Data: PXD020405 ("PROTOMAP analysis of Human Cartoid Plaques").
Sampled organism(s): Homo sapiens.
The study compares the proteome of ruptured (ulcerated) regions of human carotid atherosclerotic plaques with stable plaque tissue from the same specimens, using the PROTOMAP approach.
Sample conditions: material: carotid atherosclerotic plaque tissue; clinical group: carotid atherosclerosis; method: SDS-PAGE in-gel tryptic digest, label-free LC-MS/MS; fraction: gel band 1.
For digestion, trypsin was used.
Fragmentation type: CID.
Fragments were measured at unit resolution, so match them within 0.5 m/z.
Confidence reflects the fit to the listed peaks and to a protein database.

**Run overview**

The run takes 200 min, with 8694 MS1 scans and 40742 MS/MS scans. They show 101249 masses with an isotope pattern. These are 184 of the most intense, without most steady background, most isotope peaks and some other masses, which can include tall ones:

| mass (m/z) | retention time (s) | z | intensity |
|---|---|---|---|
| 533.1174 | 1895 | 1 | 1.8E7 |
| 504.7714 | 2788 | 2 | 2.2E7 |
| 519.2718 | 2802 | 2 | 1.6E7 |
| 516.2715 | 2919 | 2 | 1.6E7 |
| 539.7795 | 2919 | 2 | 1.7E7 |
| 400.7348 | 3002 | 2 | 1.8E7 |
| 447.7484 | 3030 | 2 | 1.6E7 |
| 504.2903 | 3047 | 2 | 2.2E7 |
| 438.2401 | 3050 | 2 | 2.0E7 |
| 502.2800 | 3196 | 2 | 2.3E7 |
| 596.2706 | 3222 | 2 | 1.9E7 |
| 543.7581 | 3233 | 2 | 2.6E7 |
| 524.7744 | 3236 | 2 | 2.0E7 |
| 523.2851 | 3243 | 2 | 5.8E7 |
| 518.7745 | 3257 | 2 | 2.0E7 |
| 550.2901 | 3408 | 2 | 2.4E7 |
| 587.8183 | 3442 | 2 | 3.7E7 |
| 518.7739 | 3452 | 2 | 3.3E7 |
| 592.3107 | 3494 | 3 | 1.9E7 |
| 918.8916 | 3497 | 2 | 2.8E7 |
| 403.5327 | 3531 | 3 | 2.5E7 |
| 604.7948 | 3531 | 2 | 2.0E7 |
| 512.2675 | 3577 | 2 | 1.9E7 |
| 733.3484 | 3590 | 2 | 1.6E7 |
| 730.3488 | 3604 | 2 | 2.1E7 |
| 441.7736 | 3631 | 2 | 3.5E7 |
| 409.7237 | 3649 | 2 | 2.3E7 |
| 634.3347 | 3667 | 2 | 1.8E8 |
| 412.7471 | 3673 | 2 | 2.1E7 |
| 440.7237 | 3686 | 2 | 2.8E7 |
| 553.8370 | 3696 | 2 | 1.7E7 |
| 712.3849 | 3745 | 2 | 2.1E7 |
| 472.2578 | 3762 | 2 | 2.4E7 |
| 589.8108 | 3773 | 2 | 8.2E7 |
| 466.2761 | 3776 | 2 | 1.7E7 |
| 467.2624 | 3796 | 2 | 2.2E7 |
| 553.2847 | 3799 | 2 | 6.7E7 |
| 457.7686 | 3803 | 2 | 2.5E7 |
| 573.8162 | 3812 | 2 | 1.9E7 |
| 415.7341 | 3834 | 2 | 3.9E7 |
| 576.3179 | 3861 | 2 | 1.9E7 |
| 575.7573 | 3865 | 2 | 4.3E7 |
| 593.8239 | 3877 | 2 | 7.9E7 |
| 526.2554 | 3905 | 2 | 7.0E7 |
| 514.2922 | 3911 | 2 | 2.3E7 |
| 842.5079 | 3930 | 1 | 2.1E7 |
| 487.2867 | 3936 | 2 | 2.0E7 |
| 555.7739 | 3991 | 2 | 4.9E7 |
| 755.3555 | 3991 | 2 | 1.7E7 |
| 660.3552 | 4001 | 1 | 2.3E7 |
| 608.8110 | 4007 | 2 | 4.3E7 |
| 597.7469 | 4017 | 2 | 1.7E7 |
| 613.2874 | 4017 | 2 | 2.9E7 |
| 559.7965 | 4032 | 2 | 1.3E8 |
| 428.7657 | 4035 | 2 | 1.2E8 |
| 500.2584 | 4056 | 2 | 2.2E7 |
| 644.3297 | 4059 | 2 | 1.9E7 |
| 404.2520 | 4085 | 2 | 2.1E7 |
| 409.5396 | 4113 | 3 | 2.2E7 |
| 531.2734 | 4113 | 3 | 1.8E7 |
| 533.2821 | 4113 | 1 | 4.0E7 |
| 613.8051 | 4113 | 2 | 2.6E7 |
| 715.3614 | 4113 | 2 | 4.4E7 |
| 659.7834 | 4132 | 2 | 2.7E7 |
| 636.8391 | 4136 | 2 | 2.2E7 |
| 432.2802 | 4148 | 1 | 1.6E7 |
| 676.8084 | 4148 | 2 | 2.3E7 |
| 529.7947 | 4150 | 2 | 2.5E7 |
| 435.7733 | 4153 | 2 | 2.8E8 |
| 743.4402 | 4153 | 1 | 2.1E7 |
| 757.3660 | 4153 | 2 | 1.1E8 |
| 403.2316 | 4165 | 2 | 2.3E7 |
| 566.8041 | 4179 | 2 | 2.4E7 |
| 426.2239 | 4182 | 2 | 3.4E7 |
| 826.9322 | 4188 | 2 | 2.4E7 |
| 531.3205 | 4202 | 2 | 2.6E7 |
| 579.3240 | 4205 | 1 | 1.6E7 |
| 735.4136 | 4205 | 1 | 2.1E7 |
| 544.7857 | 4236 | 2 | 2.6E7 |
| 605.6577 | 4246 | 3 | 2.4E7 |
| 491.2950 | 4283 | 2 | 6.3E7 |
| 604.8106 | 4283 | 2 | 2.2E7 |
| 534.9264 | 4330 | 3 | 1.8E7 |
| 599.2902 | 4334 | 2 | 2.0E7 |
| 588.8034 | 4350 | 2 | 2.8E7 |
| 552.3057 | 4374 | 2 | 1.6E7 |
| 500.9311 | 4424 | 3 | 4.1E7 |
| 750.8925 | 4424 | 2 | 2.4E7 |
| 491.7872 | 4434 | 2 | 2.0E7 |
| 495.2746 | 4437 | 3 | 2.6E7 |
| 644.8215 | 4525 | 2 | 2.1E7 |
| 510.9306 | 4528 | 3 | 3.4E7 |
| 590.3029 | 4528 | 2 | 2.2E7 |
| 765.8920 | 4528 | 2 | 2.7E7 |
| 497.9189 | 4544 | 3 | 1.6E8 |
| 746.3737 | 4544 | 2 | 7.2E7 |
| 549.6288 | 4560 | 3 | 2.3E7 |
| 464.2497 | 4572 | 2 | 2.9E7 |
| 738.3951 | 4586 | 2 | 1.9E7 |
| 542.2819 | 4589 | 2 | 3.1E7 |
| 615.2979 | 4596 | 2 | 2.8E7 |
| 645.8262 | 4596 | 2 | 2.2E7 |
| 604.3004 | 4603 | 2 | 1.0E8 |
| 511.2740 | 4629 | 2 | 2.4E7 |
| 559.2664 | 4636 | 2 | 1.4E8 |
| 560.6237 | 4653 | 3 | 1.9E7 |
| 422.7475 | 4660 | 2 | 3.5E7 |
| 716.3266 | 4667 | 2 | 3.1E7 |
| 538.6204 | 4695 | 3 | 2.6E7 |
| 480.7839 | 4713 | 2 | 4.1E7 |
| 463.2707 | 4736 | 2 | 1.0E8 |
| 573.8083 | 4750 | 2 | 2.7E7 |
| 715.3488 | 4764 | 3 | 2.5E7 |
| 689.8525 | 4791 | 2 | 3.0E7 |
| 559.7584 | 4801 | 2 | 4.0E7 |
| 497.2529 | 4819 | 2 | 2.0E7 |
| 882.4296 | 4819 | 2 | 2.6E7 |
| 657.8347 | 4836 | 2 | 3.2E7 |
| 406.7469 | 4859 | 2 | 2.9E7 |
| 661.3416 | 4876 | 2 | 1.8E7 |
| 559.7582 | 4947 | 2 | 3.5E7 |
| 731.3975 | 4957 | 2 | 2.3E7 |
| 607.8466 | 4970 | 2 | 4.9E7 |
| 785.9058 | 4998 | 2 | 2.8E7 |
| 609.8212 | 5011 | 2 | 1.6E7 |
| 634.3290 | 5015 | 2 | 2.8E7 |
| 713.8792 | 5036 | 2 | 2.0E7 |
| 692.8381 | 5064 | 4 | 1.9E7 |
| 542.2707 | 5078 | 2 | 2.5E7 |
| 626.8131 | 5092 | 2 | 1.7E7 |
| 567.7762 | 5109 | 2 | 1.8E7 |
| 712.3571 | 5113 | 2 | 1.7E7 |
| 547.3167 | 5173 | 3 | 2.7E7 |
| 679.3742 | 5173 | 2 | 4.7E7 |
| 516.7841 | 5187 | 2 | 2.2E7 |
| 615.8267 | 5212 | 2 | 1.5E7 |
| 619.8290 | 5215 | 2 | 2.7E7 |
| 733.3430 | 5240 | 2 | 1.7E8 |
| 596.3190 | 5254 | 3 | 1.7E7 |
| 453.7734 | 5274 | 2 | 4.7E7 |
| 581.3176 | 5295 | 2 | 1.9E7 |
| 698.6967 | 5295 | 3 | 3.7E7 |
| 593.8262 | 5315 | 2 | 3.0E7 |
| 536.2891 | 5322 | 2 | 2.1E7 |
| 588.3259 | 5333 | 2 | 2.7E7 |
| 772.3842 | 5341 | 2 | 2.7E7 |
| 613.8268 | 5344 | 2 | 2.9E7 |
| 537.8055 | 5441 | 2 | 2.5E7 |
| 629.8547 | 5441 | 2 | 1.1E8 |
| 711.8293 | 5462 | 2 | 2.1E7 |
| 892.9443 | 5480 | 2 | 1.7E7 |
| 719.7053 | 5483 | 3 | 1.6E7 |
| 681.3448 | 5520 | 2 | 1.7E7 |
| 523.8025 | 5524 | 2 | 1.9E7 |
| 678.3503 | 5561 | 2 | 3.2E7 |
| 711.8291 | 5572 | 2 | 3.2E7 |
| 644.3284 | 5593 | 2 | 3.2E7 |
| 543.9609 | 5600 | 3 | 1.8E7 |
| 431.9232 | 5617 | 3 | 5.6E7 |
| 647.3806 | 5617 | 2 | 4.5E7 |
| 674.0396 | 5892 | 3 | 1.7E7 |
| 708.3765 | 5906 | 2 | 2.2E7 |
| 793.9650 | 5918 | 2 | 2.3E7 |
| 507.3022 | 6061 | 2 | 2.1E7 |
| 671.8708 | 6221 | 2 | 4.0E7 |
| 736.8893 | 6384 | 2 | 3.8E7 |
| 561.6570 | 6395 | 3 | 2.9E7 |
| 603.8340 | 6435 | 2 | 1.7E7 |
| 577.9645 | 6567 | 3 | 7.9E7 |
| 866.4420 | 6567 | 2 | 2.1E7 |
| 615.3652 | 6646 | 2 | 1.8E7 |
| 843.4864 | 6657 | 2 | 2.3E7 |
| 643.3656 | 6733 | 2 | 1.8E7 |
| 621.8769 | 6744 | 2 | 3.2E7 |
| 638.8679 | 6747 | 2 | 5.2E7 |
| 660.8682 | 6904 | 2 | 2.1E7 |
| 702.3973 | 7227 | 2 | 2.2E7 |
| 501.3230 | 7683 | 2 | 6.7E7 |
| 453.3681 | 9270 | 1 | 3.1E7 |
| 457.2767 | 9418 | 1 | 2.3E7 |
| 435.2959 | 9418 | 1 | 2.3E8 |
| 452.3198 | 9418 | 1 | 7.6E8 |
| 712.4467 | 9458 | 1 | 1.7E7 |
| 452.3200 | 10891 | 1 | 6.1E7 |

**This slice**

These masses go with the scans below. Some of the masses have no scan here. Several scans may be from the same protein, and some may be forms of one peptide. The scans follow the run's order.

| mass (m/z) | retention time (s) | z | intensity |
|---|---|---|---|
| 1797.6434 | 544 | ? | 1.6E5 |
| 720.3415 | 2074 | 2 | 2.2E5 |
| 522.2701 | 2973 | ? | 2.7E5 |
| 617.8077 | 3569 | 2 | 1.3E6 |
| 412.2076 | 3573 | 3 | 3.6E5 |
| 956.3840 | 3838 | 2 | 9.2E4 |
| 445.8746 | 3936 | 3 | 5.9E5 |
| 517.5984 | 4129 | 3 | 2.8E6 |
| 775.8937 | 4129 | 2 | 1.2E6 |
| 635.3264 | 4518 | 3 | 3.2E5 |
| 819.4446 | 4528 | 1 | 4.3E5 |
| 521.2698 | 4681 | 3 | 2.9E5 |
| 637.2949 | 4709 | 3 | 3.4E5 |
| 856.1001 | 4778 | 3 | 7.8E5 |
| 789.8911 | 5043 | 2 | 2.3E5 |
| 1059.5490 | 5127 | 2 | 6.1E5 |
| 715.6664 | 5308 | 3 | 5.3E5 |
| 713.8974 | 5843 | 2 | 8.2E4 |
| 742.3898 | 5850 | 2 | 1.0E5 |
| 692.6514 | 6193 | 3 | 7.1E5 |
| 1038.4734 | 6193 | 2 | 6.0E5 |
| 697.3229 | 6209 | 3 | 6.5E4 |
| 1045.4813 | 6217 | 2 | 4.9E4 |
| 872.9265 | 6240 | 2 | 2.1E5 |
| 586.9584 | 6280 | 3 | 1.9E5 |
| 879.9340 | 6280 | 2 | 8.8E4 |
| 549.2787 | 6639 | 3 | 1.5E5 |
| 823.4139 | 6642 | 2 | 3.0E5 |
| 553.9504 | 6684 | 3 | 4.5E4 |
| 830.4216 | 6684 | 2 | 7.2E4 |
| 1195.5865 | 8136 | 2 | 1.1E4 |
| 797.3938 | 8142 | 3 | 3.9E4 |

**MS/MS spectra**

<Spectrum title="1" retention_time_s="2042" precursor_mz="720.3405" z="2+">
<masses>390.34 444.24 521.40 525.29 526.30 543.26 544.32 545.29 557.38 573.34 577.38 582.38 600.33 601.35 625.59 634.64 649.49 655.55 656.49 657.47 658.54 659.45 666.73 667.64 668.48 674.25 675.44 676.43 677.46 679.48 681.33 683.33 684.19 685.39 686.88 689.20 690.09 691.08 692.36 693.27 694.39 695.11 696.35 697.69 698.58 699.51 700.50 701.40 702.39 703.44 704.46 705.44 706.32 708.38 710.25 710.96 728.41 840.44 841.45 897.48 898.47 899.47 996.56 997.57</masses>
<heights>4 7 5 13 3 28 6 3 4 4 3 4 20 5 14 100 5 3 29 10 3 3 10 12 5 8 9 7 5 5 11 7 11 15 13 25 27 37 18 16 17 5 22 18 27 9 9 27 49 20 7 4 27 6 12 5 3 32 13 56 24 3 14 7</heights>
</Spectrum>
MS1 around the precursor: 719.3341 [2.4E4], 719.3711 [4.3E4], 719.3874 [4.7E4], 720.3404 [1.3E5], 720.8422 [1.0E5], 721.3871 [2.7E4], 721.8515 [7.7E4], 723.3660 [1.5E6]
Rank 1: GDP(ox)GTVGP(ox)P(ox)GPVGER, toss-up, 55% / GDP(ox)GTVGPP(ox)GP(ox)VGER, long shot, 15%
Source protein: Collagen alpha-2(V) chain (COL5A2, P05997), if the peptide is right
Annotated peaks, taking the likeliest candidate:
- b5, 444.24
- b6-H2O, 525.29
- b6-H2O+i, 526.30
- b6, 543.26
- b6+i, 544.32
- y5, 557.38
- b7-H2O, 582.38
- b7, 600.33
- b7+i, 601.35
- y13^2, 634.64
- a8, 685.39
- y8, 840.44
- y8+i, 841.45
- y9, 897.48
- y9+i, 898.47
- y10, 996.56
- y10+i, 997.57

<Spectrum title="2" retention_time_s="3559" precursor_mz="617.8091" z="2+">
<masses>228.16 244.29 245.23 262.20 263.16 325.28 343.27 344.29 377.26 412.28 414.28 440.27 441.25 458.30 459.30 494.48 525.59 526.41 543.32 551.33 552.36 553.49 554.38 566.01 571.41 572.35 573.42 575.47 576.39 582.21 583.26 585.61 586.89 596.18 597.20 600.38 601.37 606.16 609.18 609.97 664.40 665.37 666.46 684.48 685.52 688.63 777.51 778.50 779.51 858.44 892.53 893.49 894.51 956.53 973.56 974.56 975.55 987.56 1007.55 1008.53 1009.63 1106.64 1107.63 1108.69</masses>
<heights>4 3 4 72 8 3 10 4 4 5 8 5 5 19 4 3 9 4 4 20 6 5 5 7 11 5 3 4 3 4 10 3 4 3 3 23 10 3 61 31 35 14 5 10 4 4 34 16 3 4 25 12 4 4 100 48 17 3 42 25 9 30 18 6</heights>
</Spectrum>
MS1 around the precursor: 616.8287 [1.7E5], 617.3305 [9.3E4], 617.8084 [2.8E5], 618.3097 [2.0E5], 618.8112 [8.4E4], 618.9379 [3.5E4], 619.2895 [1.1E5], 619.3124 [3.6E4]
Rank 1: KVDDIIC(pam)DSR, very likely, 90%
Source protein: Laminin subunit beta-1 (LAMB1, P07942)
Annotated peaks:
- b2, 228.16
- y2-H2O, 244.29
- y2-NH3, 245.23
- y2, 262.20
- b3-H2O, 325.28
- b3, 343.27
- y3, 377.26
- b4-H2O, 440.27
- b4, 458.30
- b4+i, 459.30
- y4, 551.33
- y4+i, 552.36
- b5, 571.41
- b5+i, 572.35
- precursor-H2O^2, 609.18
- y5, 664.40
- y5+i, 665.37
- b6, 684.48
- b6+i, 685.52
- y6, 777.51
- y6+i, 778.50
- b7, 858.44
- y7, 892.53
- y7+i, 893.49
- b8-NH3, 956.53
- b8, 973.56
- b8+i, 974.56
- y8, 1007.55
- y8+i, 1008.53
- y9, 1106.64
- y9+i, 1107.63

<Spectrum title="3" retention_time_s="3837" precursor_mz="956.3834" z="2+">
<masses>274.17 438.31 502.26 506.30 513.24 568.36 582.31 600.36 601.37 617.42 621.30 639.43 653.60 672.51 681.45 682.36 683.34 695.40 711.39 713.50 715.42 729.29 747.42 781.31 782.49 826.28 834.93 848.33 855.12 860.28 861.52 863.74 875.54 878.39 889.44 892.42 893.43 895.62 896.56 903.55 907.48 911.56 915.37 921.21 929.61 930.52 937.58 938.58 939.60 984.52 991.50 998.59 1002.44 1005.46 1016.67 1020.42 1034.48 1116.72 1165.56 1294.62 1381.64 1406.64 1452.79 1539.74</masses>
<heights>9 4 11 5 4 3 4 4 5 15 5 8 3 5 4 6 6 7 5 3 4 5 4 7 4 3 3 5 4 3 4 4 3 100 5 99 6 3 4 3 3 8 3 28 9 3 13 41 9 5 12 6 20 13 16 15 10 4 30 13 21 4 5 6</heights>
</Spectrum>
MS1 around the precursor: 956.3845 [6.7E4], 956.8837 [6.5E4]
Rank 1: ATAESASEC(pam)LPC(cam)DC(cam)NGR, very likely, 90%
Source protein: Laminin subunit gamma-1 (LAMC1, P11047)
Annotated peaks:
- y4, 506.30
- b6-H2O, 513.24
- b7-H2O, 600.36
- y5, 621.30
- b8-H2O, 729.29
- b8, 747.42
- y6, 781.31
- y6+i, 782.49
- y14^2, 834.93
- y7-H2O, 860.28
- y7, 878.39
- b9-H2O, 903.55
- y16^2, 921.21
- y8, 991.50
- b10, 1034.48
- y9, 1165.56
- y10, 1294.62
- y11, 1381.64
- b13, 1406.64
- y13, 1539.74

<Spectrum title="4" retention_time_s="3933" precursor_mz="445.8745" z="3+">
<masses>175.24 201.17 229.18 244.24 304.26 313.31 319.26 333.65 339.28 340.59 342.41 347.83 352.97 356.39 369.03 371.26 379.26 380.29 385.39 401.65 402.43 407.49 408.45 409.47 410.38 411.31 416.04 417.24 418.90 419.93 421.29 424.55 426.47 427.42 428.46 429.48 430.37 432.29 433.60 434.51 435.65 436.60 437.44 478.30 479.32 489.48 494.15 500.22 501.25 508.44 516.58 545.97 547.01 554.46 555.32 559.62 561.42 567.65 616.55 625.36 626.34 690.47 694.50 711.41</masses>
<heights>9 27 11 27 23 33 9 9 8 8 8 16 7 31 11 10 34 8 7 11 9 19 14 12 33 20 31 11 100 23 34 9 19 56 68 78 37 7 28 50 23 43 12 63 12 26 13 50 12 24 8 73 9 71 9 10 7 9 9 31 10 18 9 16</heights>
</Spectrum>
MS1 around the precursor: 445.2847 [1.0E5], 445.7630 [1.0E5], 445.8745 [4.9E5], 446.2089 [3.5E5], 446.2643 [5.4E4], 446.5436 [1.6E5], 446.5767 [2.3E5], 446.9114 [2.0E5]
Rank 1: DIRDPNFC(pam)ER, very likely, 90%
Source protein: Laminin subunit beta-1 (LAMB1, P07942)
Annotated peaks:
- y1, 175.24
- a2, 201.17
- b2, 229.18
- y2, 304.26
- y4^2, 313.31
- b6^2, 356.39
- b3, 385.39
- y6^2, 418.90
- y3, 478.30
- y3+i, 479.32
- b4, 500.22
- b4+i, 501.25
- y8^2, 554.46
- y4, 625.36
- y4+i, 626.34
- b6, 711.41

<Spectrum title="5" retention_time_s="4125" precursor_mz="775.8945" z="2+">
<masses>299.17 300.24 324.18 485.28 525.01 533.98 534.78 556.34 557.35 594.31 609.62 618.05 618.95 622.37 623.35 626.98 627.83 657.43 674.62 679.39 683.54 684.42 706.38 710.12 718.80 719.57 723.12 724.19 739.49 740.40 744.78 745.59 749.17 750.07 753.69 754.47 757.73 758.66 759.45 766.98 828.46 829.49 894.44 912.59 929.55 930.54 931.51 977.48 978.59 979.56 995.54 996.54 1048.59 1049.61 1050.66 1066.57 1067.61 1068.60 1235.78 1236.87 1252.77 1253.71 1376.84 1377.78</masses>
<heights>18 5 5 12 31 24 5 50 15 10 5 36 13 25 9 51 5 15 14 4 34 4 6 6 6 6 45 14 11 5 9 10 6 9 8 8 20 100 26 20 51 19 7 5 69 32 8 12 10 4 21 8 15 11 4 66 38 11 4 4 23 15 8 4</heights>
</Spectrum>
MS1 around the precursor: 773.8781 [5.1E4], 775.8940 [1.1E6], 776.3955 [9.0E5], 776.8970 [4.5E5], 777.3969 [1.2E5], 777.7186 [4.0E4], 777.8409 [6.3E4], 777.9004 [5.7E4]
Rank 1: NALWHTGNTPGQVR, near certain, 99%
Source protein: Thrombospondin-2 (THBS2, P35442) (or a close relative)
Annotated peaks:
- b3, 299.17
- b4, 485.28
- y10^2, 533.98
- y5, 556.34
- y5+i, 557.35
- a5, 594.31
- b5, 622.37
- b5+i, 623.35
- y11^2, 626.98
- y6, 657.43
- y12-H2O^2, 674.62
- y12^2, 683.54
- b6-NH3, 706.38
- y7-NH3, 754.47
- precursor-H2O^2, 766.98
- y8, 828.46
- y8+i, 829.49
- b8, 894.44
- y9-NH3, 912.59
- y9, 929.55
- y9+i, 930.54
- b9-H2O, 977.48
- b9, 995.54
- b9+i, 996.54
- y10-H2O, 1048.59
- y10-H2O+i, 1049.61
- y10, 1066.57
- y10+i, 1067.61
- y11-NH3, 1235.78
- y11-NH3+i, 1236.87
- y11, 1252.77
- y11+i, 1253.71
- b13, 1376.84
- b13+i, 1377.78

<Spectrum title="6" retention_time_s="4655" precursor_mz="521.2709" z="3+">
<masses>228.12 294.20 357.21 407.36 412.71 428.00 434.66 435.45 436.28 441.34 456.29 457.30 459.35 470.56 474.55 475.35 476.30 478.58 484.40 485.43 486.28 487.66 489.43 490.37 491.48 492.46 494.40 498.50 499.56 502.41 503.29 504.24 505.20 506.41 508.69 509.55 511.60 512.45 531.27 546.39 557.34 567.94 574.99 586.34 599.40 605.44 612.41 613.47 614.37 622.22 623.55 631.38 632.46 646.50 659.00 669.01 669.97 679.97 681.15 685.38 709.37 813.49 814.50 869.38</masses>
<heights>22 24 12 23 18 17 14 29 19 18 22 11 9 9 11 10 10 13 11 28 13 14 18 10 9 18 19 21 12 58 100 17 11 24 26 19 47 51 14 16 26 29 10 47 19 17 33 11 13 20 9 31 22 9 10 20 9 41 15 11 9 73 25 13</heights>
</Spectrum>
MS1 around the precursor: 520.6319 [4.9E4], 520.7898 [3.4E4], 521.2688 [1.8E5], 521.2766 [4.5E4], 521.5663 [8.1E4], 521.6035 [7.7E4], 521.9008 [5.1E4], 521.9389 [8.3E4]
Rank 1: EGNP(ox)GPLGPIGP(ox)P(ox)GVR, long shot, 35%
Source protein: Collagen alpha-2(V) chain (COL5A2, P05997), if the peptide is right
Annotated peaks:
- y8^2, 412.71
- y9^2, 441.34
- b11^2, 503.29
- y11^2, 546.39
- y5, 557.34
- y12^2, 574.99
- y6, 614.37
- y13^2, 631.38

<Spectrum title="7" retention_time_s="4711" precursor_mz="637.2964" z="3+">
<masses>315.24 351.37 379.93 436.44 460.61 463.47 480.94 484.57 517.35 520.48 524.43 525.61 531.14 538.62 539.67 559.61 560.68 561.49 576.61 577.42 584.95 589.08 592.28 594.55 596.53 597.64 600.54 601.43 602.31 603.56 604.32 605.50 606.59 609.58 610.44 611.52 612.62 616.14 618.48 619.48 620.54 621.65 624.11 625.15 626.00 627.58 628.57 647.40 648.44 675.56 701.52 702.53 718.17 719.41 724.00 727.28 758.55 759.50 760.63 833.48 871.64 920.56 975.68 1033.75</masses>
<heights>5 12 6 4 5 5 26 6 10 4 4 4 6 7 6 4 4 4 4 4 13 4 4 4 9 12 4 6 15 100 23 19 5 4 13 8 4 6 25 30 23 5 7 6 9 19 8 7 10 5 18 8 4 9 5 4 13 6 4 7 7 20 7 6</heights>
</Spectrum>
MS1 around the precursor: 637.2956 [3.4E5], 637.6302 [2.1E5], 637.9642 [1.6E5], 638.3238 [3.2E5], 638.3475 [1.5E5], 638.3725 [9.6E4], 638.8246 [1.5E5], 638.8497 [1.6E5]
Rank 1: SC(pam)DVTSNTC(cam)LGPSIQTR, long shot, 35%
Source protein: Thrombospondin-2 (THBS2, P35442), if the peptide is right
Annotated peaks:
- y6^2, 351.37
- y8^2, 436.44
- y4, 517.35
- b11-H2O^2, 596.53
- y11^2, 624.11
- y6, 701.52
- y6+i, 702.53
- y7, 758.55
- y7+i, 759.50
- y8, 871.64

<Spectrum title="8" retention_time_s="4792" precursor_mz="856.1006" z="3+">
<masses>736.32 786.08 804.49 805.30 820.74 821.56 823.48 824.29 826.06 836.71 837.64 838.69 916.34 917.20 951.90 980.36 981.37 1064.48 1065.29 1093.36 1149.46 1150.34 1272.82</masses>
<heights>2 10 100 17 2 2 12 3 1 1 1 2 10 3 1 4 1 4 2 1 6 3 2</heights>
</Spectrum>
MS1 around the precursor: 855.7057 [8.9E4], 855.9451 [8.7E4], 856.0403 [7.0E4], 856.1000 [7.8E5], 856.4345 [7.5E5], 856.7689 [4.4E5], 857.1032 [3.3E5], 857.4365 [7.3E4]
Rank 1: no peptide assigned

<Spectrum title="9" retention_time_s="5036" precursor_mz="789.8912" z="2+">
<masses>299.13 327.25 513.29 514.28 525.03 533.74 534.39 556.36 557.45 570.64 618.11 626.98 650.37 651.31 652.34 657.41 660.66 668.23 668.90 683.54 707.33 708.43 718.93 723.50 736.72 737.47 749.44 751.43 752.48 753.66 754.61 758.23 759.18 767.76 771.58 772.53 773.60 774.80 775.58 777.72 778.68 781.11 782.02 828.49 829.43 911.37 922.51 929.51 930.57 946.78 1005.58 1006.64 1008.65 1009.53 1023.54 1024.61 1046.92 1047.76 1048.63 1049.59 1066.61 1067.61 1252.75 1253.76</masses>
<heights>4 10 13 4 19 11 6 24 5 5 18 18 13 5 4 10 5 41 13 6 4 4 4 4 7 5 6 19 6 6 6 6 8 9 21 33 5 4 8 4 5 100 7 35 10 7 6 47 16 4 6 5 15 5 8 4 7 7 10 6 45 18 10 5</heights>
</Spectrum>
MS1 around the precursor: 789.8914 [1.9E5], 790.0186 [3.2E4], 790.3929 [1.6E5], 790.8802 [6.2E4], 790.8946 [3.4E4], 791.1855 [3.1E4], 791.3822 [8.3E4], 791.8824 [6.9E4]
Against scan 5, this peptide measures about 27.99 Da heavier. Shared peaks include that scan's y6, y8, y9, y10, y10^2, y11, y11^2 and y12^2. Shifted by that mass: that scan's b3 to 327.25, b4 to 513.29, b5 to 650.37, b8 to 922.51, b9 to 1023.54.
Rank 1: (fo)-NALWHTGNTPGQVR, very likely, 85%
Source protein: Thrombospondin-2 (THBS2, P35442) (or a close relative)
Annotated peaks:
- b3, 327.25
- b4, 513.29
- b4+i, 514.28
- y10-H2O^2, 525.03
- y10^2, 533.74
- y5, 556.36
- y5+i, 557.45
- y11-H2O^2, 618.11
- y11^2, 626.98
- b5, 650.37
- b5+i, 651.31
- y6, 657.41
- y12^2, 683.54
- y13^2, 718.93
- a6, 723.50
- b6, 751.43
- b6+i, 752.48
- y7, 771.58
- precursor-H2O^2, 781.11
- y8, 828.49
- y8+i, 829.43
- b8, 922.51
- y9, 929.51
- y9+i, 930.57
- b9-H2O, 1005.58
- b9, 1023.54
- b9+i, 1024.61
- y10-H2O, 1048.63
- y10, 1066.61
- y10+i, 1067.61
- y11, 1252.75
- y11+i, 1253.76

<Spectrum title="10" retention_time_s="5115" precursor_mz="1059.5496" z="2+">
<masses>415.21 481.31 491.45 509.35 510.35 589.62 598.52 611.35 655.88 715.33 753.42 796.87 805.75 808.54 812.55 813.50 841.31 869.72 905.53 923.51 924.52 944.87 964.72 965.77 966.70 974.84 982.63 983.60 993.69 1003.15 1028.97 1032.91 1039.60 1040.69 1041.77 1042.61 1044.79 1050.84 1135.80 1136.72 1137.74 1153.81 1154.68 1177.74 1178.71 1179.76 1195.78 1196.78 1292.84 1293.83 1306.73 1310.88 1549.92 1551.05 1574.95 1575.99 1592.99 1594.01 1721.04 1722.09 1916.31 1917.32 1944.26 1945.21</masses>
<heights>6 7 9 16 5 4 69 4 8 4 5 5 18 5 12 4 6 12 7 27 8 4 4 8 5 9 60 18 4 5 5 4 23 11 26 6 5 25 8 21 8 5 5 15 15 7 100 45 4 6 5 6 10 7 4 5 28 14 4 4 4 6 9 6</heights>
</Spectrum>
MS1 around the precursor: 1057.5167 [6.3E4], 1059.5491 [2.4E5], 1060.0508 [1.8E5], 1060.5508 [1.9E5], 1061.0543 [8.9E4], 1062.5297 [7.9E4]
Rank 1: LGPLGAP(ox)GEDGRP(ox)GPP(ox)GSIGIR, likely, 75%
Source protein: Collagen alpha-2(V) chain (COL5A2, P05997), if the peptide is right
Annotated peaks:
- b6-H2O, 491.45
- b6, 509.35
- b6+i, 510.35
- y12^2, 598.52
- y13^2, 655.88
- y16^2, 805.75
- b9, 808.54
- y8, 812.55
- y8+i, 813.50
- y9 or y18^2, 869.72
- b10-H2O, 905.53
- b10, 923.51
- b10+i, 924.52
- y10-H2O, 964.72
- y20^2, 974.84
- y10, 982.63
- y10+i, 983.60
- y21^2, 1003.15
- precursor-H2O^2, 1050.84
- b12, 1136.72
- b12+i, 1137.74
- y12-H2O, 1177.74
- y12-NH3, 1178.71
- y12-NH3+i, 1179.76
- y12, 1195.78
- y12+i, 1196.78
- y13-H2O, 1292.84
- y13-NH3, 1293.83
- b14, 1306.73
- y13, 1310.88
- y18-NH3, 1721.04
- y18-NH3+i, 1722.09
- b21, 1944.26
- b21+i, 1945.21

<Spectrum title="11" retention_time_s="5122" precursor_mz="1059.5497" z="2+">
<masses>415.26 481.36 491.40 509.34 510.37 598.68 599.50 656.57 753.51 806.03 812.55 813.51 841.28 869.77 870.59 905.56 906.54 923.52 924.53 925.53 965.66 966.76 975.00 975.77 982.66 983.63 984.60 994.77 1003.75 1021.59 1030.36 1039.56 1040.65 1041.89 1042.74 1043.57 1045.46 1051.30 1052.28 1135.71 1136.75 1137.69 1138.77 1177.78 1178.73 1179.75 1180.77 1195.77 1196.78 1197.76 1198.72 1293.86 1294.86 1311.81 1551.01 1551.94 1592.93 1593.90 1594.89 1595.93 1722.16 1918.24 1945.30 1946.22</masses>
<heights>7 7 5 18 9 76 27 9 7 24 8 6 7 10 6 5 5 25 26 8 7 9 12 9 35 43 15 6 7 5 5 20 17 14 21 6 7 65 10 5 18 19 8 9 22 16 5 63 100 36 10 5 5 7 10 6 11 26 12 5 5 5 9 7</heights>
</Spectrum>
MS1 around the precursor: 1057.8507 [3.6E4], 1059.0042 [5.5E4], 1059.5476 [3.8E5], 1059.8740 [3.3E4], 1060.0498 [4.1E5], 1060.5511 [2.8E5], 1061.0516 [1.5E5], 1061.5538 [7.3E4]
Rank 1: LGPLGAP(ox)GEDGRP(ox)GPP(ox)GSIGIR, long shot, 35%
Source protein: Collagen alpha-2(V) chain (COL5A2, P05997), if the peptide is right
Annotated peaks:
- a6, 481.36
- b6-H2O, 491.40
- b6, 509.34
- y12^2, 598.68
- y8, 812.55
- y17^2, 841.28
- y18^2 or y9, 869.77
- b10-H2O, 905.56
- b10, 923.52
- y20^2, 975.00
- y10, 982.66
- b12, 1136.75
- y12-H2O, 1177.78
- y12-NH3, 1178.73
- y12-NH3+i, 1179.75
- y12, 1195.77
- y13-NH3, 1293.86
- y16-NH3, 1592.93

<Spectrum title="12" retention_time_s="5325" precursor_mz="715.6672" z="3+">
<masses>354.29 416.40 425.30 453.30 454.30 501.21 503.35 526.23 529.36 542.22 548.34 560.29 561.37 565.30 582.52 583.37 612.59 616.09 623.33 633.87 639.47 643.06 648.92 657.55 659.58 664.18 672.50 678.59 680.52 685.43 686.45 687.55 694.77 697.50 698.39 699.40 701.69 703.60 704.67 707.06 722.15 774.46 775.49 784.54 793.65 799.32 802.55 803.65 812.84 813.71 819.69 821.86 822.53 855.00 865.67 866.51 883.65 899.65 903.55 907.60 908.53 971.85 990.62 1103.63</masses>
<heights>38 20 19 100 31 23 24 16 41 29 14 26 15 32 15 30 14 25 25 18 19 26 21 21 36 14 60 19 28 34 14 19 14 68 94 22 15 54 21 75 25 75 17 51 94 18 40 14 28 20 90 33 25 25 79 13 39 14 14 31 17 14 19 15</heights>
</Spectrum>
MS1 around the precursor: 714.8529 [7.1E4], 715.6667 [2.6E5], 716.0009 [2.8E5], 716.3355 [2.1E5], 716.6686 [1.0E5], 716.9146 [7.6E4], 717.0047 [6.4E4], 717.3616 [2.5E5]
Rank 1: C(pam)GNTIPDDDNQVVSLSPGSR, long shot, 35%
Source protein: Laminin subunit beta-1 (LAMB1, P07942), if the peptide is right
Annotated peaks:
- y4, 416.40
- y5, 503.35
- b5-H2O, 542.22
- b5, 560.29
- b12^2, 672.50
- y13^2, 687.55
- y7, 703.60
- y7+i, 704.67
- b13^2, 722.15
- y15^2, 793.65
- y8, 802.55
- y8+i, 803.65
- b15^2, 821.86
- b16^2, 865.67

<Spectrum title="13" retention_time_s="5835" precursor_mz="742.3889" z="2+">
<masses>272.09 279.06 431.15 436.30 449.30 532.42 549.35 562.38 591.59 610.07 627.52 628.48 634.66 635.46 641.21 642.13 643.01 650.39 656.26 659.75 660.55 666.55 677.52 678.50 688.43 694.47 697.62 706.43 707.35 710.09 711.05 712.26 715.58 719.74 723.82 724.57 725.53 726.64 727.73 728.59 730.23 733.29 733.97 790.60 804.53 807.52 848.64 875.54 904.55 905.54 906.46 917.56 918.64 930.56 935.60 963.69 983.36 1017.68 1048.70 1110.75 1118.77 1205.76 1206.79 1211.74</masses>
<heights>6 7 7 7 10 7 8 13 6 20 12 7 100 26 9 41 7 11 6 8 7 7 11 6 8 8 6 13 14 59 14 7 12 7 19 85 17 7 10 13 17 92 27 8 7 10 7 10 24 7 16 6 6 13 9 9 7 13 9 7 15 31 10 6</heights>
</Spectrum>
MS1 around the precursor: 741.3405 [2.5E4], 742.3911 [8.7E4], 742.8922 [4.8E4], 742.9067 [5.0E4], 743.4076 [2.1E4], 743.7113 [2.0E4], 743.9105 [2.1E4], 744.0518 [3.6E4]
Rank 1: (fo)-HISTLNIQLSDSK, likely, 80%
Source protein: Myosin-11 (MYH11, P35749), if the peptide is right
Annotated peaks:
- b2, 279.06
- y4, 436.30
- b4-H2O, 449.30
- y5-NH3, 532.42
- y5, 549.35
- b5-H2O, 562.38
- a6, 666.55
- y6, 677.52
- b6, 694.47
- precursor-H2O^2, 733.29
- y7, 790.60
- b7, 807.52
- y8, 904.55
- y8+i, 905.54
- b8-H2O, 917.56
- b8-NH3, 918.64
- b8, 935.60
- y9, 1017.68
- b9, 1048.70
- y10, 1118.77
- y11, 1205.76
- y11+i, 1206.79

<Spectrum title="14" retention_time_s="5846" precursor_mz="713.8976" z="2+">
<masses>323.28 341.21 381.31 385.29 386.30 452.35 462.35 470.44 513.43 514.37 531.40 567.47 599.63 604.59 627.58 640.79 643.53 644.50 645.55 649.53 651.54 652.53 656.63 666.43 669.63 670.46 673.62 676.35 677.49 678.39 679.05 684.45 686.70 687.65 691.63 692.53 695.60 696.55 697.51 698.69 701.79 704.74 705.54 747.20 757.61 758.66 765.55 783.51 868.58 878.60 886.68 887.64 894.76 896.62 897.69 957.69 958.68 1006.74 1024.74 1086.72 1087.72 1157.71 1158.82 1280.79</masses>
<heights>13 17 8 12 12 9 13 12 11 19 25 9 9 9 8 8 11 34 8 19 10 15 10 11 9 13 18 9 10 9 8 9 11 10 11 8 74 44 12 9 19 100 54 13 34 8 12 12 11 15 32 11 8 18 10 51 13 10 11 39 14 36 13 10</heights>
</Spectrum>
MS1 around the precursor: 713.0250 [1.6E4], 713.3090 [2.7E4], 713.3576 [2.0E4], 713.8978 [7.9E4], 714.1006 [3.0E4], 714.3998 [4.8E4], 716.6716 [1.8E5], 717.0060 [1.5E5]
Rank 1: (fo)-LKAEAELLQQQK, very likely, 85%
Source protein: Plectin (PLEC, Q15149)
Annotated peaks:
- b3-H2O, 323.28
- b3, 341.21
- y3-H2O, 385.29
- y3-NH3, 386.30
- b4-H2O, 452.35
- b4, 470.44
- a5 or y4-H2O, 513.43
- y4-NH3, 514.37
- y4, 531.40
- y11^2, 643.53
- y5, 644.50
- y5+i, 645.55
- b6-H2O, 652.53
- b6, 670.46
- precursor-H2O^2, 704.74
- y6, 757.61
- y6+i, 758.66
- b7-H2O, 765.55
- b7, 783.51
- b8-H2O, 878.60
- y7, 886.68
- y7+i, 887.64
- b8, 896.62
- b8+i, 897.69
- y8, 957.69
- y8+i, 958.68
- b9-H2O, 1006.74
- b9, 1024.74
- y9, 1086.72
- y9+i, 1087.72
- y10, 1157.71
- y10+i, 1158.82
- b11, 1280.79

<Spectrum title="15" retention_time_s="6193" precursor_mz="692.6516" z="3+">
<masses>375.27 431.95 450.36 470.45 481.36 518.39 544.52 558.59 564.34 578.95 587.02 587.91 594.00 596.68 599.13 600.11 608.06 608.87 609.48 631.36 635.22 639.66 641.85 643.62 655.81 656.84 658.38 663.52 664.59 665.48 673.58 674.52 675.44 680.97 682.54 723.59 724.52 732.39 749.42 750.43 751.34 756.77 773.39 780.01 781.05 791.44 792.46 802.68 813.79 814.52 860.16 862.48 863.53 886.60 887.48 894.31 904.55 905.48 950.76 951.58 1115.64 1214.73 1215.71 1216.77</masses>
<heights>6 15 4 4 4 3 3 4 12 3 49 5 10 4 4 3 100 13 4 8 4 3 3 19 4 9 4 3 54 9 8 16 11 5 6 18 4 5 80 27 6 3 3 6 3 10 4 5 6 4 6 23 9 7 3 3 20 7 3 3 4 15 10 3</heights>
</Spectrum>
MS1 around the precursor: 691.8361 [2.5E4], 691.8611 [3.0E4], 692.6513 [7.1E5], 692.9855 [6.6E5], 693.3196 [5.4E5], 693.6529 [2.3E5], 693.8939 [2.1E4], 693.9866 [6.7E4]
Rank 1: ATGQC(cam)LC(cam)LPNVIGQNC(cam)DR, near certain, 99%
Source protein: Laminin subunit beta-1 (LAMB1, P07942)
Annotated peaks:
- y6^2, 375.27
- y7^2, 431.95
- y3, 450.36
- y8^2, 481.36
- b5, 518.39
- y4, 564.34
- y10^2, 587.02
- b11^2, 608.06
- b6, 631.36
- y11^2, 643.62
- b12^2, 664.59
- y12^2, 723.59
- y6-NH3, 732.39
- y6, 749.42
- y6+i, 750.43
- b7-H2O, 773.39
- y13^2, 780.01
- b7, 791.44
- b7+i, 792.46
- y14^2, 860.16
- y7, 862.48
- y7+i, 863.53
- b8, 904.55
- b8+i, 905.48
- b10, 1115.64
- b11, 1214.73
- b11+i, 1215.71

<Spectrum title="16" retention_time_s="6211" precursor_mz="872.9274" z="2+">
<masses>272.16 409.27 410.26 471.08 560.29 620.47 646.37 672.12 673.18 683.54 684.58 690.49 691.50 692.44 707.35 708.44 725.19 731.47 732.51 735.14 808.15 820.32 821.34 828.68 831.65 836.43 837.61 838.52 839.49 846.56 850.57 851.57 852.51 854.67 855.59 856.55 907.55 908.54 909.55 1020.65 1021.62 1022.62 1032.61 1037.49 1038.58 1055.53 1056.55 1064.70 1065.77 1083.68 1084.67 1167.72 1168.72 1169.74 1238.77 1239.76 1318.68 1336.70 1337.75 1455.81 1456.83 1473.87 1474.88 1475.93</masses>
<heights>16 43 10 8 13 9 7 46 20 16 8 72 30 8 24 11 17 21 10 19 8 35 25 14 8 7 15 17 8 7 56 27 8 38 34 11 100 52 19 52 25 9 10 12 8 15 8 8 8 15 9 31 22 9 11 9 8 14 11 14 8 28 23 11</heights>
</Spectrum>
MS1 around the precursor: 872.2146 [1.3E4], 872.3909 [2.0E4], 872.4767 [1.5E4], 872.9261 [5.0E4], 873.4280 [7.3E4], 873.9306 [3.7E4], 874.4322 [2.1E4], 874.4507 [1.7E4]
Rank 1: EFTEAFLGC(cam)PAIHPR, near certain, 99%
Source protein: N-acetylmuramoyl-L-alanine amidase (PGLYRP2, Q96PD5)
Annotated peaks:
- y2, 272.16
- y3, 409.27
- y3+i, 410.26
- b5-H2O, 560.29
- y6, 690.49
- y6+i, 691.50
- b6-H2O, 707.35
- b6-H2O+i, 708.44
- y13^2, 735.14
- b7, 838.52
- b7+i, 839.49
- y7, 850.57
- y7+i, 851.57
- y8, 907.55
- y8+i, 908.54
- y9, 1020.65
- y9+i, 1021.62
- b9-H2O, 1037.49
- b9-H2O+i, 1038.58
- b9, 1055.53
- b9+i, 1056.55
- y10, 1167.72
- y10+i, 1168.72
- y11, 1238.77
- y11+i, 1239.76
- b12-H2O, 1318.68
- b12, 1336.70
- b12+i, 1337.75
- b13-H2O, 1455.81
- b13-H2O+i, 1456.83
- b13, 1473.87
- b13+i, 1474.88

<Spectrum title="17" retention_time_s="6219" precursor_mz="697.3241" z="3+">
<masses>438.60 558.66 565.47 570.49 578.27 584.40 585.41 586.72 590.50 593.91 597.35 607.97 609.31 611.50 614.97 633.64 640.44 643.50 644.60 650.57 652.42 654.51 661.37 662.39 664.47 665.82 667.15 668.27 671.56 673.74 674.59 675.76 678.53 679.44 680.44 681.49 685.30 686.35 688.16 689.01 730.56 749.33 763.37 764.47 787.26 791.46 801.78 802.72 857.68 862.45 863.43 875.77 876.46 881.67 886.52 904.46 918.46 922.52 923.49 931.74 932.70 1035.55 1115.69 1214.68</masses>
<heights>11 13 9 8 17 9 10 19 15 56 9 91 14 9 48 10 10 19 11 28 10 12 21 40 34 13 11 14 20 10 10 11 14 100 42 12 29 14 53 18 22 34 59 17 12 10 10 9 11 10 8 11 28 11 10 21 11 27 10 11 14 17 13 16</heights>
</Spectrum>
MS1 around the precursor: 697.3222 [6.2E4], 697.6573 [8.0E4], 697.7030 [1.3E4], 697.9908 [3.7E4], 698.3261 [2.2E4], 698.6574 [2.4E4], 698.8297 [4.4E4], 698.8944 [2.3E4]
Rank 1: ATGQC(cam)LC(cam)LPNVIGQNC(pam)DR, long shot, 35%
Source protein: Laminin subunit beta-1 (LAMB1, P07942), if the peptide is right
Annotated peaks:
- y4, 578.27
- y10^2, 593.91
- b11^2, 607.97
- y11^2, 650.57
- b12^2, 664.47
- y12^2, 730.56
- y6, 763.37
- y6+i, 764.47
- b7, 791.46
- y7, 876.46
- b8, 904.46
- b11, 1214.68

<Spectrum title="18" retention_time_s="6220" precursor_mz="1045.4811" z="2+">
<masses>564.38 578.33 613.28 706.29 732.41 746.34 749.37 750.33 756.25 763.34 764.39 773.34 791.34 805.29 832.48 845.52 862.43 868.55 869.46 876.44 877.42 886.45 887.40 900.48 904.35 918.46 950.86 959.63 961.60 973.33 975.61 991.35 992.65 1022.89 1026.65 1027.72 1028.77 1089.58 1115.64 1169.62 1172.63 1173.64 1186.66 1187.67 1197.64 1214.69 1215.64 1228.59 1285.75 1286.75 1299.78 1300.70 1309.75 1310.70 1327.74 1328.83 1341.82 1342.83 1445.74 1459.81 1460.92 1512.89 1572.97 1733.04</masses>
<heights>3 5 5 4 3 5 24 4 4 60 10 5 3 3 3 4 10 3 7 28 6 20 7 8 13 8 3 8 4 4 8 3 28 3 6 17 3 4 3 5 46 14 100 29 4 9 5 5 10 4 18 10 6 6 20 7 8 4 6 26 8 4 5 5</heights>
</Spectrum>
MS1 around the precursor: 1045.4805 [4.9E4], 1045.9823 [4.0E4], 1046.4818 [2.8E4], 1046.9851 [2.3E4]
Relative to scan 15, this peptide measures about 14.01 Da heavier. The peaks in common include that scan's b7, b8, b10 and b11. Moved by the same mass: that scan's y4 to 578.33, y6 to 763.34, y7 to 876.44.
Rank 1: ATGQC(cam)LC(cam)LPNVIGQNC(pam)DR, likely, 70%
Source protein: Laminin subunit beta-1 (LAMB1, P07942), if the peptide is right
Annotated peaks:
- y4, 578.33
- b6-H2O, 613.28
- y5, 706.29
- y6-NH3, 746.34
- y6, 763.34
- y6+i, 764.39
- b7-H2O, 773.34
- b7, 791.34
- y7, 876.44
- y7+i, 877.42
- b8-H2O, 886.45
- b8, 904.35
- y16^2, 959.63
- y8, 975.61
- y9, 1089.58
- b10, 1115.64
- y10-NH3, 1169.62
- y10, 1186.66
- y10+i, 1187.67
- b11-NH3, 1197.64
- b11, 1214.69
- b11+i, 1215.64
- y11, 1299.78
- y11+i, 1300.70
- b12-H2O, 1309.75
- b12-NH3, 1310.70
- b12, 1327.74
- b12+i, 1328.83
- y12, 1459.81
- y12+i, 1460.92
- b14, 1512.89
- y13, 1572.97

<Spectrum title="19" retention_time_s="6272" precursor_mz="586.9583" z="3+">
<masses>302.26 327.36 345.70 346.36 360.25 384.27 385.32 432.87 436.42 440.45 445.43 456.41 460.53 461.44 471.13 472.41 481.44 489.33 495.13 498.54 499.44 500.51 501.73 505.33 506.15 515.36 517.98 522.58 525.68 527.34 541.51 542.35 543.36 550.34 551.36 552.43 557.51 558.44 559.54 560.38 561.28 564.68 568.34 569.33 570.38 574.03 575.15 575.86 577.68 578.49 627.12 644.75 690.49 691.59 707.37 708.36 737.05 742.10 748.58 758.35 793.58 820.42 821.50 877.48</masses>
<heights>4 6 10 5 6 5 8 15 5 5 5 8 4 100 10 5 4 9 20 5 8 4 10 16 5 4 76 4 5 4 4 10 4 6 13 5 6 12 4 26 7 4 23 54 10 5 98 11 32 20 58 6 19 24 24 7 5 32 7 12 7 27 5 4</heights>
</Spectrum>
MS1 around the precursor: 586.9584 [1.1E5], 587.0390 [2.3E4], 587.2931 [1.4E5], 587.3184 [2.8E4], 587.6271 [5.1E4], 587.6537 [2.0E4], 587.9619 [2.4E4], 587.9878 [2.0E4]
Rank 1: EFTEAFLGC(pam)PAIHPR, likely, 75%
Source protein: N-acetylmuramoyl-L-alanine amidase (PGLYRP2, Q96PD5), if the peptide is right
Annotated peaks:
- y9^3 or y6^2, 345.70
- y7^2, 432.87
- y8^2, 461.44
- y13^3, 495.13
- y4-NH3, 505.33
- y4-NH3+i, 506.15
- y9^2, 517.98
- b5-H2O, 560.38
- b5-H2O+i, 561.28
- b10-H2O^2 or y5-H2O, 575.15
- y11^2, 627.12
- y6, 690.49
- y12^2, 691.59
- b6-H2O, 707.37
- b6-H2O+i, 708.36
- y13^2, 742.10
- b7-H2O, 820.42
- b7-H2O+i, 821.50

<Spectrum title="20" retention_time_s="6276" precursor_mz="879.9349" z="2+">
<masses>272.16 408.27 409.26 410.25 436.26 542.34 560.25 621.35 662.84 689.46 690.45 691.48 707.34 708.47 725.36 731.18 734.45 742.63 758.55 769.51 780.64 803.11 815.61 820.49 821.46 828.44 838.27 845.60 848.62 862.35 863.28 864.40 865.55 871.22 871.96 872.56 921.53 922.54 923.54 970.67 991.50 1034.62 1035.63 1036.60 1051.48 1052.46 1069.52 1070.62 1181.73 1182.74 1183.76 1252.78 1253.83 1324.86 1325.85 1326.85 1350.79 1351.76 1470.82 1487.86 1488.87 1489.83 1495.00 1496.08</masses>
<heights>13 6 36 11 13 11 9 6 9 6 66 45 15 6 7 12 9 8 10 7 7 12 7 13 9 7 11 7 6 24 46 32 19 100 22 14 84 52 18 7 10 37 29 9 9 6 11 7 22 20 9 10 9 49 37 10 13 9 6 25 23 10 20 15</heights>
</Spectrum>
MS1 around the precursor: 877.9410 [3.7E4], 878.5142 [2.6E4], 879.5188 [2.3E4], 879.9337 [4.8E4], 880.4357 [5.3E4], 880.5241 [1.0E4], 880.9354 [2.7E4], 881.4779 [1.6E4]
Against scan 16, the neutral mass is about 14.01 Da heavier. Recurring here: that scan's y2, y3 and y6. Moved by the same mass: that scan's b9 to 1069.52, b12 to 1350.79, b13 to 1487.86, y8 to 921.53, y9 to 1034.62.
Rank 1: EFTEAFLGC(pam)PAIHPR, very likely, 90%
Source protein: N-acetylmuramoyl-L-alanine amidase (PGLYRP2, Q96PD5)
Annotated peaks:
- y2, 272.16
- y3, 409.26
- y3+i, 410.25
- b5-H2O, 560.25
- y6, 690.45
- b6-H2O, 707.34
- b6-H2O+i, 708.47
- b6, 725.36
- y14^2, 815.61
- b7-H2O, 820.49
- precursor-H2O^2, 871.22
- y8, 921.53
- y8+i, 922.54
- y9, 1034.62
- y9+i, 1035.63
- b9-H2O, 1051.48
- b9-H2O+i, 1052.46
- b9, 1069.52
- b9+i, 1070.62
- y10, 1181.73
- y10+i, 1182.74
- y11, 1252.78
- y11+i, 1253.83
- b12, 1350.79
- b12+i, 1351.76
- b13, 1487.86
- b13+i, 1488.87

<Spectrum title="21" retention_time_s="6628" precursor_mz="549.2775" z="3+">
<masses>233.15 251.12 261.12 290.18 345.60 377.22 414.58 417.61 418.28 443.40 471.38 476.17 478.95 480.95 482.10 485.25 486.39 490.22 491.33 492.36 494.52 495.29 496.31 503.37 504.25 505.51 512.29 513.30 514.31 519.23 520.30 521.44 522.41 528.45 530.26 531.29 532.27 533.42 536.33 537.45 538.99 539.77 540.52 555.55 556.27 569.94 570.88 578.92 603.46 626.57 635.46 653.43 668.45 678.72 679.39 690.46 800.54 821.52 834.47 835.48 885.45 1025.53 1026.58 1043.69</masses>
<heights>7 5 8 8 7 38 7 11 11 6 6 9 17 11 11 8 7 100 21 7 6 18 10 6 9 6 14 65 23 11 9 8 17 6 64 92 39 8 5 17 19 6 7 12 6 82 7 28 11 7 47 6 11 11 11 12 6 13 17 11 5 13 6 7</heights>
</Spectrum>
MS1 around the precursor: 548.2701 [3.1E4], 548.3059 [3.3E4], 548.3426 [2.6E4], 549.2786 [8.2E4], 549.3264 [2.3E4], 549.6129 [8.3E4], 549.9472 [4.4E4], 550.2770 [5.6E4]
Rank 1: SPQELLC(cam)GASLISDR, near certain, 99%
Source protein: Prothrombin (F2, P00734)
Annotated peaks:
- y2, 290.18
- y3, 377.22
- b8^2, 443.40
- b9^2, 478.95
- y9-H2O^2, 480.95
- y4 or y9^2, 490.22
- b10-H2O^2, 513.30
- b10^2, 522.41
- y10-H2O^2 or b5-H2O, 537.45
- b11-H2O^2, 569.94
- b11^2, 578.92
- y5, 603.46
- b12-H2O^2, 626.57
- b12^2, 635.46
- b6, 668.45
- y6, 690.46
- b8, 885.45
- b10-H2O, 1025.53
- b10-H2O+i, 1026.58
- b10, 1043.69

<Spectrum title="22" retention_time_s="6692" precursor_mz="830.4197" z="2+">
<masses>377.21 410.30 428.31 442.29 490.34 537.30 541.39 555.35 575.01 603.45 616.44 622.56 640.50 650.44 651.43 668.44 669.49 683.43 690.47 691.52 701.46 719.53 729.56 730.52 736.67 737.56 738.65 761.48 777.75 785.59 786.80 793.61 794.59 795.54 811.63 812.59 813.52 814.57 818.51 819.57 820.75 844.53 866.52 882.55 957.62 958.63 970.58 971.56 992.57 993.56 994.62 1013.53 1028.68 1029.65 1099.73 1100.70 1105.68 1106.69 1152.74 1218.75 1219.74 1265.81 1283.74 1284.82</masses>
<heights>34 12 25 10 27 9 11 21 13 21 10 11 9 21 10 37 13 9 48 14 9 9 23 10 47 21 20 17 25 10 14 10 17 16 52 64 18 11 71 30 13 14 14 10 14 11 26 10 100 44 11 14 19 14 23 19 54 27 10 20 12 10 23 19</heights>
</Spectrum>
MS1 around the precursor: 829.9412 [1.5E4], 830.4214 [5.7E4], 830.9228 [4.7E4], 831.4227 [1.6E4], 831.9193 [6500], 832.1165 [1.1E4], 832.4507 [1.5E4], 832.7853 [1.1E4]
Relative to scan 21, the neutral mass is about 14.01 Da heavier. Shared peaks include that scan's b6, y3, y5 and y6.
Rank 1: SPQELLC(pam)GASLISDR, very likely, 90%
Source protein: Prothrombin (F2, P00734)
Annotated peaks:
- y3, 377.21
- b4, 442.29
- y4, 490.34
- b5-H2O, 537.30
- b5, 555.35
- y5, 603.45
- a6, 640.50
- b6-H2O, 650.44
- b6, 668.44
- b6+i, 669.49
- y6, 690.47
- y6+i, 691.52
- y7, 761.48
- y8, 818.51
- y8+i, 819.57
- b8-NH3, 882.55
- b9, 970.58
- b9+i, 971.56
- y9, 992.57
- y9+i, 993.56
- y10, 1105.68
- y10+i, 1106.69
- b11-H2O, 1152.74
- y11, 1218.75
- y11+i, 1219.74
- b12-H2O, 1265.81
- b12, 1283.74
- b12+i, 1284.82

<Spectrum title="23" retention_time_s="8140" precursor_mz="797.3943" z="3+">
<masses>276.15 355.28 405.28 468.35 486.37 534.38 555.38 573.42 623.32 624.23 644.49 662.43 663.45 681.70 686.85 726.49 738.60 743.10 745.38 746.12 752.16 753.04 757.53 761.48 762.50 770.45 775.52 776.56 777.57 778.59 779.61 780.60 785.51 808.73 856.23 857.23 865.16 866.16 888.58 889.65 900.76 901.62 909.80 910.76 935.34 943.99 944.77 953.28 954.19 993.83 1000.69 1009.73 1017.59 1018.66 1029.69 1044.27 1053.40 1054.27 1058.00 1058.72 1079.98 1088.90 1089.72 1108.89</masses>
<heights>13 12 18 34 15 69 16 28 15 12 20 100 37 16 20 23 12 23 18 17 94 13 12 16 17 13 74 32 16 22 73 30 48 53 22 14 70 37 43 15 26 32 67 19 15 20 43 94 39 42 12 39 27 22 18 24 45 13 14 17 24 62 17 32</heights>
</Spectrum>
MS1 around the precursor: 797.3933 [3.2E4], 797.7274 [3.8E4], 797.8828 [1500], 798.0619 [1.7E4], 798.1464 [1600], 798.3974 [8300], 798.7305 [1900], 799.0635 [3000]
Rank 1: DVASLSSQLQDTQELLQEETR, near certain, 99%
Source protein: Myosin-11 (MYH11, P35749)
Annotated peaks:
- y2, 276.15
- b4-H2O, 355.28
- y3, 405.28
- b5-H2O, 468.35
- b5, 486.37
- y4, 534.38
- b6-H2O, 555.38
- b6, 573.42
- b12^2, 623.32
- y5, 662.43
- y5+i, 663.45
- y11^2, 681.70
- b14-H2O^2, 743.10
- y12^2, 745.38
- b14^2, 752.16
- y6-H2O, 757.53
- b8-H2O, 770.45
- y6, 775.52
- y6+i, 776.56
- b15^2, 808.73
- b16-H2O^2, 856.23
- b16^2, 865.16
- y7, 888.58
- y7+i, 889.65
- b9, 901.62
- y15^2, 909.80
- y16^2, 953.28
- b18^2, 993.83
- y17-H2O^2 or y8-NH3, 1000.69
- y17^2, 1009.73
- y8, 1017.59
- y8+i, 1018.66
- b10, 1029.69
- y18-H2O^2, 1044.27
- y18^2, 1053.40
- y19^2, 1088.90
- b20^2, 1108.89

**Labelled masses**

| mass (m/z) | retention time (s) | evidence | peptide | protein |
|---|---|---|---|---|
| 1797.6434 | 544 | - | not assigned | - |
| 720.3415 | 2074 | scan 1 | GDP(ox)GTVGP(ox)P(ox)GPVGER (uncertain) | COL5A2, if the peptide is right |
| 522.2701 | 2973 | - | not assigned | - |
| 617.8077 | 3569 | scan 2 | KVDDIIC(pam)DSR | LAMB1 |
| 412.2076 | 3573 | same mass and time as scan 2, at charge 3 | KVDDIIC(pam)DSR | LAMB1 |
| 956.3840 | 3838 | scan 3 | ATAESASEC(pam)LPC(cam)DC(cam)NGR | LAMC1 |
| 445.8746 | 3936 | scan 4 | DIRDPNFC(pam)ER | LAMB1 |
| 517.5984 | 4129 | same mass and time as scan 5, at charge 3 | NALWHTGNTPGQVR | THBS2 (or a close relative) |
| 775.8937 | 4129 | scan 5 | NALWHTGNTPGQVR | THBS2 (or a close relative) |
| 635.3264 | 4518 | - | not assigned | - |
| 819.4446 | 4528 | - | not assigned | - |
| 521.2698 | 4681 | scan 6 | EGNP(ox)GPLGPIGP(ox)P(ox)GVR (only a guess) | COL5A2, if the peptide is right |
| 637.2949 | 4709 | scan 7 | SC(pam)DVTSNTC(cam)LGPSIQTR (only a guess) | THBS2, if the peptide is right |
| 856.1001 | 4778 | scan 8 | not assigned | - |
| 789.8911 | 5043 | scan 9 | (fo)-NALWHTGNTPGQVR | THBS2 (or a close relative) |
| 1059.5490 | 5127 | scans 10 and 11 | LGPLGAP(ox)GEDGRP(ox)GPP(ox)GSIGIR (uncertain) | COL5A2, if the peptide is right |
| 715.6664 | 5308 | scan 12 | C(pam)GNTIPDDDNQVVSLSPGSR (only a guess) | LAMB1, if the peptide is right |
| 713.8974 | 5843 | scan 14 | (fo)-LKAEAELLQQQK | PLEC |
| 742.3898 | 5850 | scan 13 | (fo)-HISTLNIQLSDSK (uncertain) | MYH11, if the peptide is right |
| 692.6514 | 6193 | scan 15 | ATGQC(cam)LC(cam)LPNVIGQNC(cam)DR | LAMB1 |
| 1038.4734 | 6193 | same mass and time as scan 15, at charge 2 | ATGQC(cam)LC(cam)LPNVIGQNC(cam)DR | LAMB1 |
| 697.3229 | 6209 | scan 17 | ATGQC(cam)LC(cam)LPNVIGQNC(pam)DR (only a guess) | LAMB1, if the peptide is right |
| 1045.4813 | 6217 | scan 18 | ATGQC(cam)LC(cam)LPNVIGQNC(pam)DR (uncertain) | LAMB1, if the peptide is right |
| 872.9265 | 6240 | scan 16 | EFTEAFLGC(cam)PAIHPR | PGLYRP2 |
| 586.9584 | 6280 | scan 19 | EFTEAFLGC(pam)PAIHPR (uncertain) | PGLYRP2, if the peptide is right |
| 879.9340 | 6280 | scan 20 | EFTEAFLGC(pam)PAIHPR | PGLYRP2 |
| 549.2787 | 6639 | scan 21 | SPQELLC(cam)GASLISDR | F2 |
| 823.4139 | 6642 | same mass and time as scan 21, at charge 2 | SPQELLC(cam)GASLISDR | F2 |
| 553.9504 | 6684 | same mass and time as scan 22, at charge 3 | SPQELLC(pam)GASLISDR | F2 |
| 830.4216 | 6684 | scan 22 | SPQELLC(pam)GASLISDR | F2 |
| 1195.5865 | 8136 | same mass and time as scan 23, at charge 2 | DVASLSSQLQDTQELLQEETR | MYH11 |
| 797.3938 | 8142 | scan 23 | DVASLSSQLQDTQELLQEETR | MYH11 |

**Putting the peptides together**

- Scans 2, 4 and 15: 3 peptides of Laminin subunit beta-1 (LAMB1, P07942). These scans cover residues 184-193, 388-397 and 1050-1067 of its 1786 residues. Scans 12, 17 and 18 may belong here too.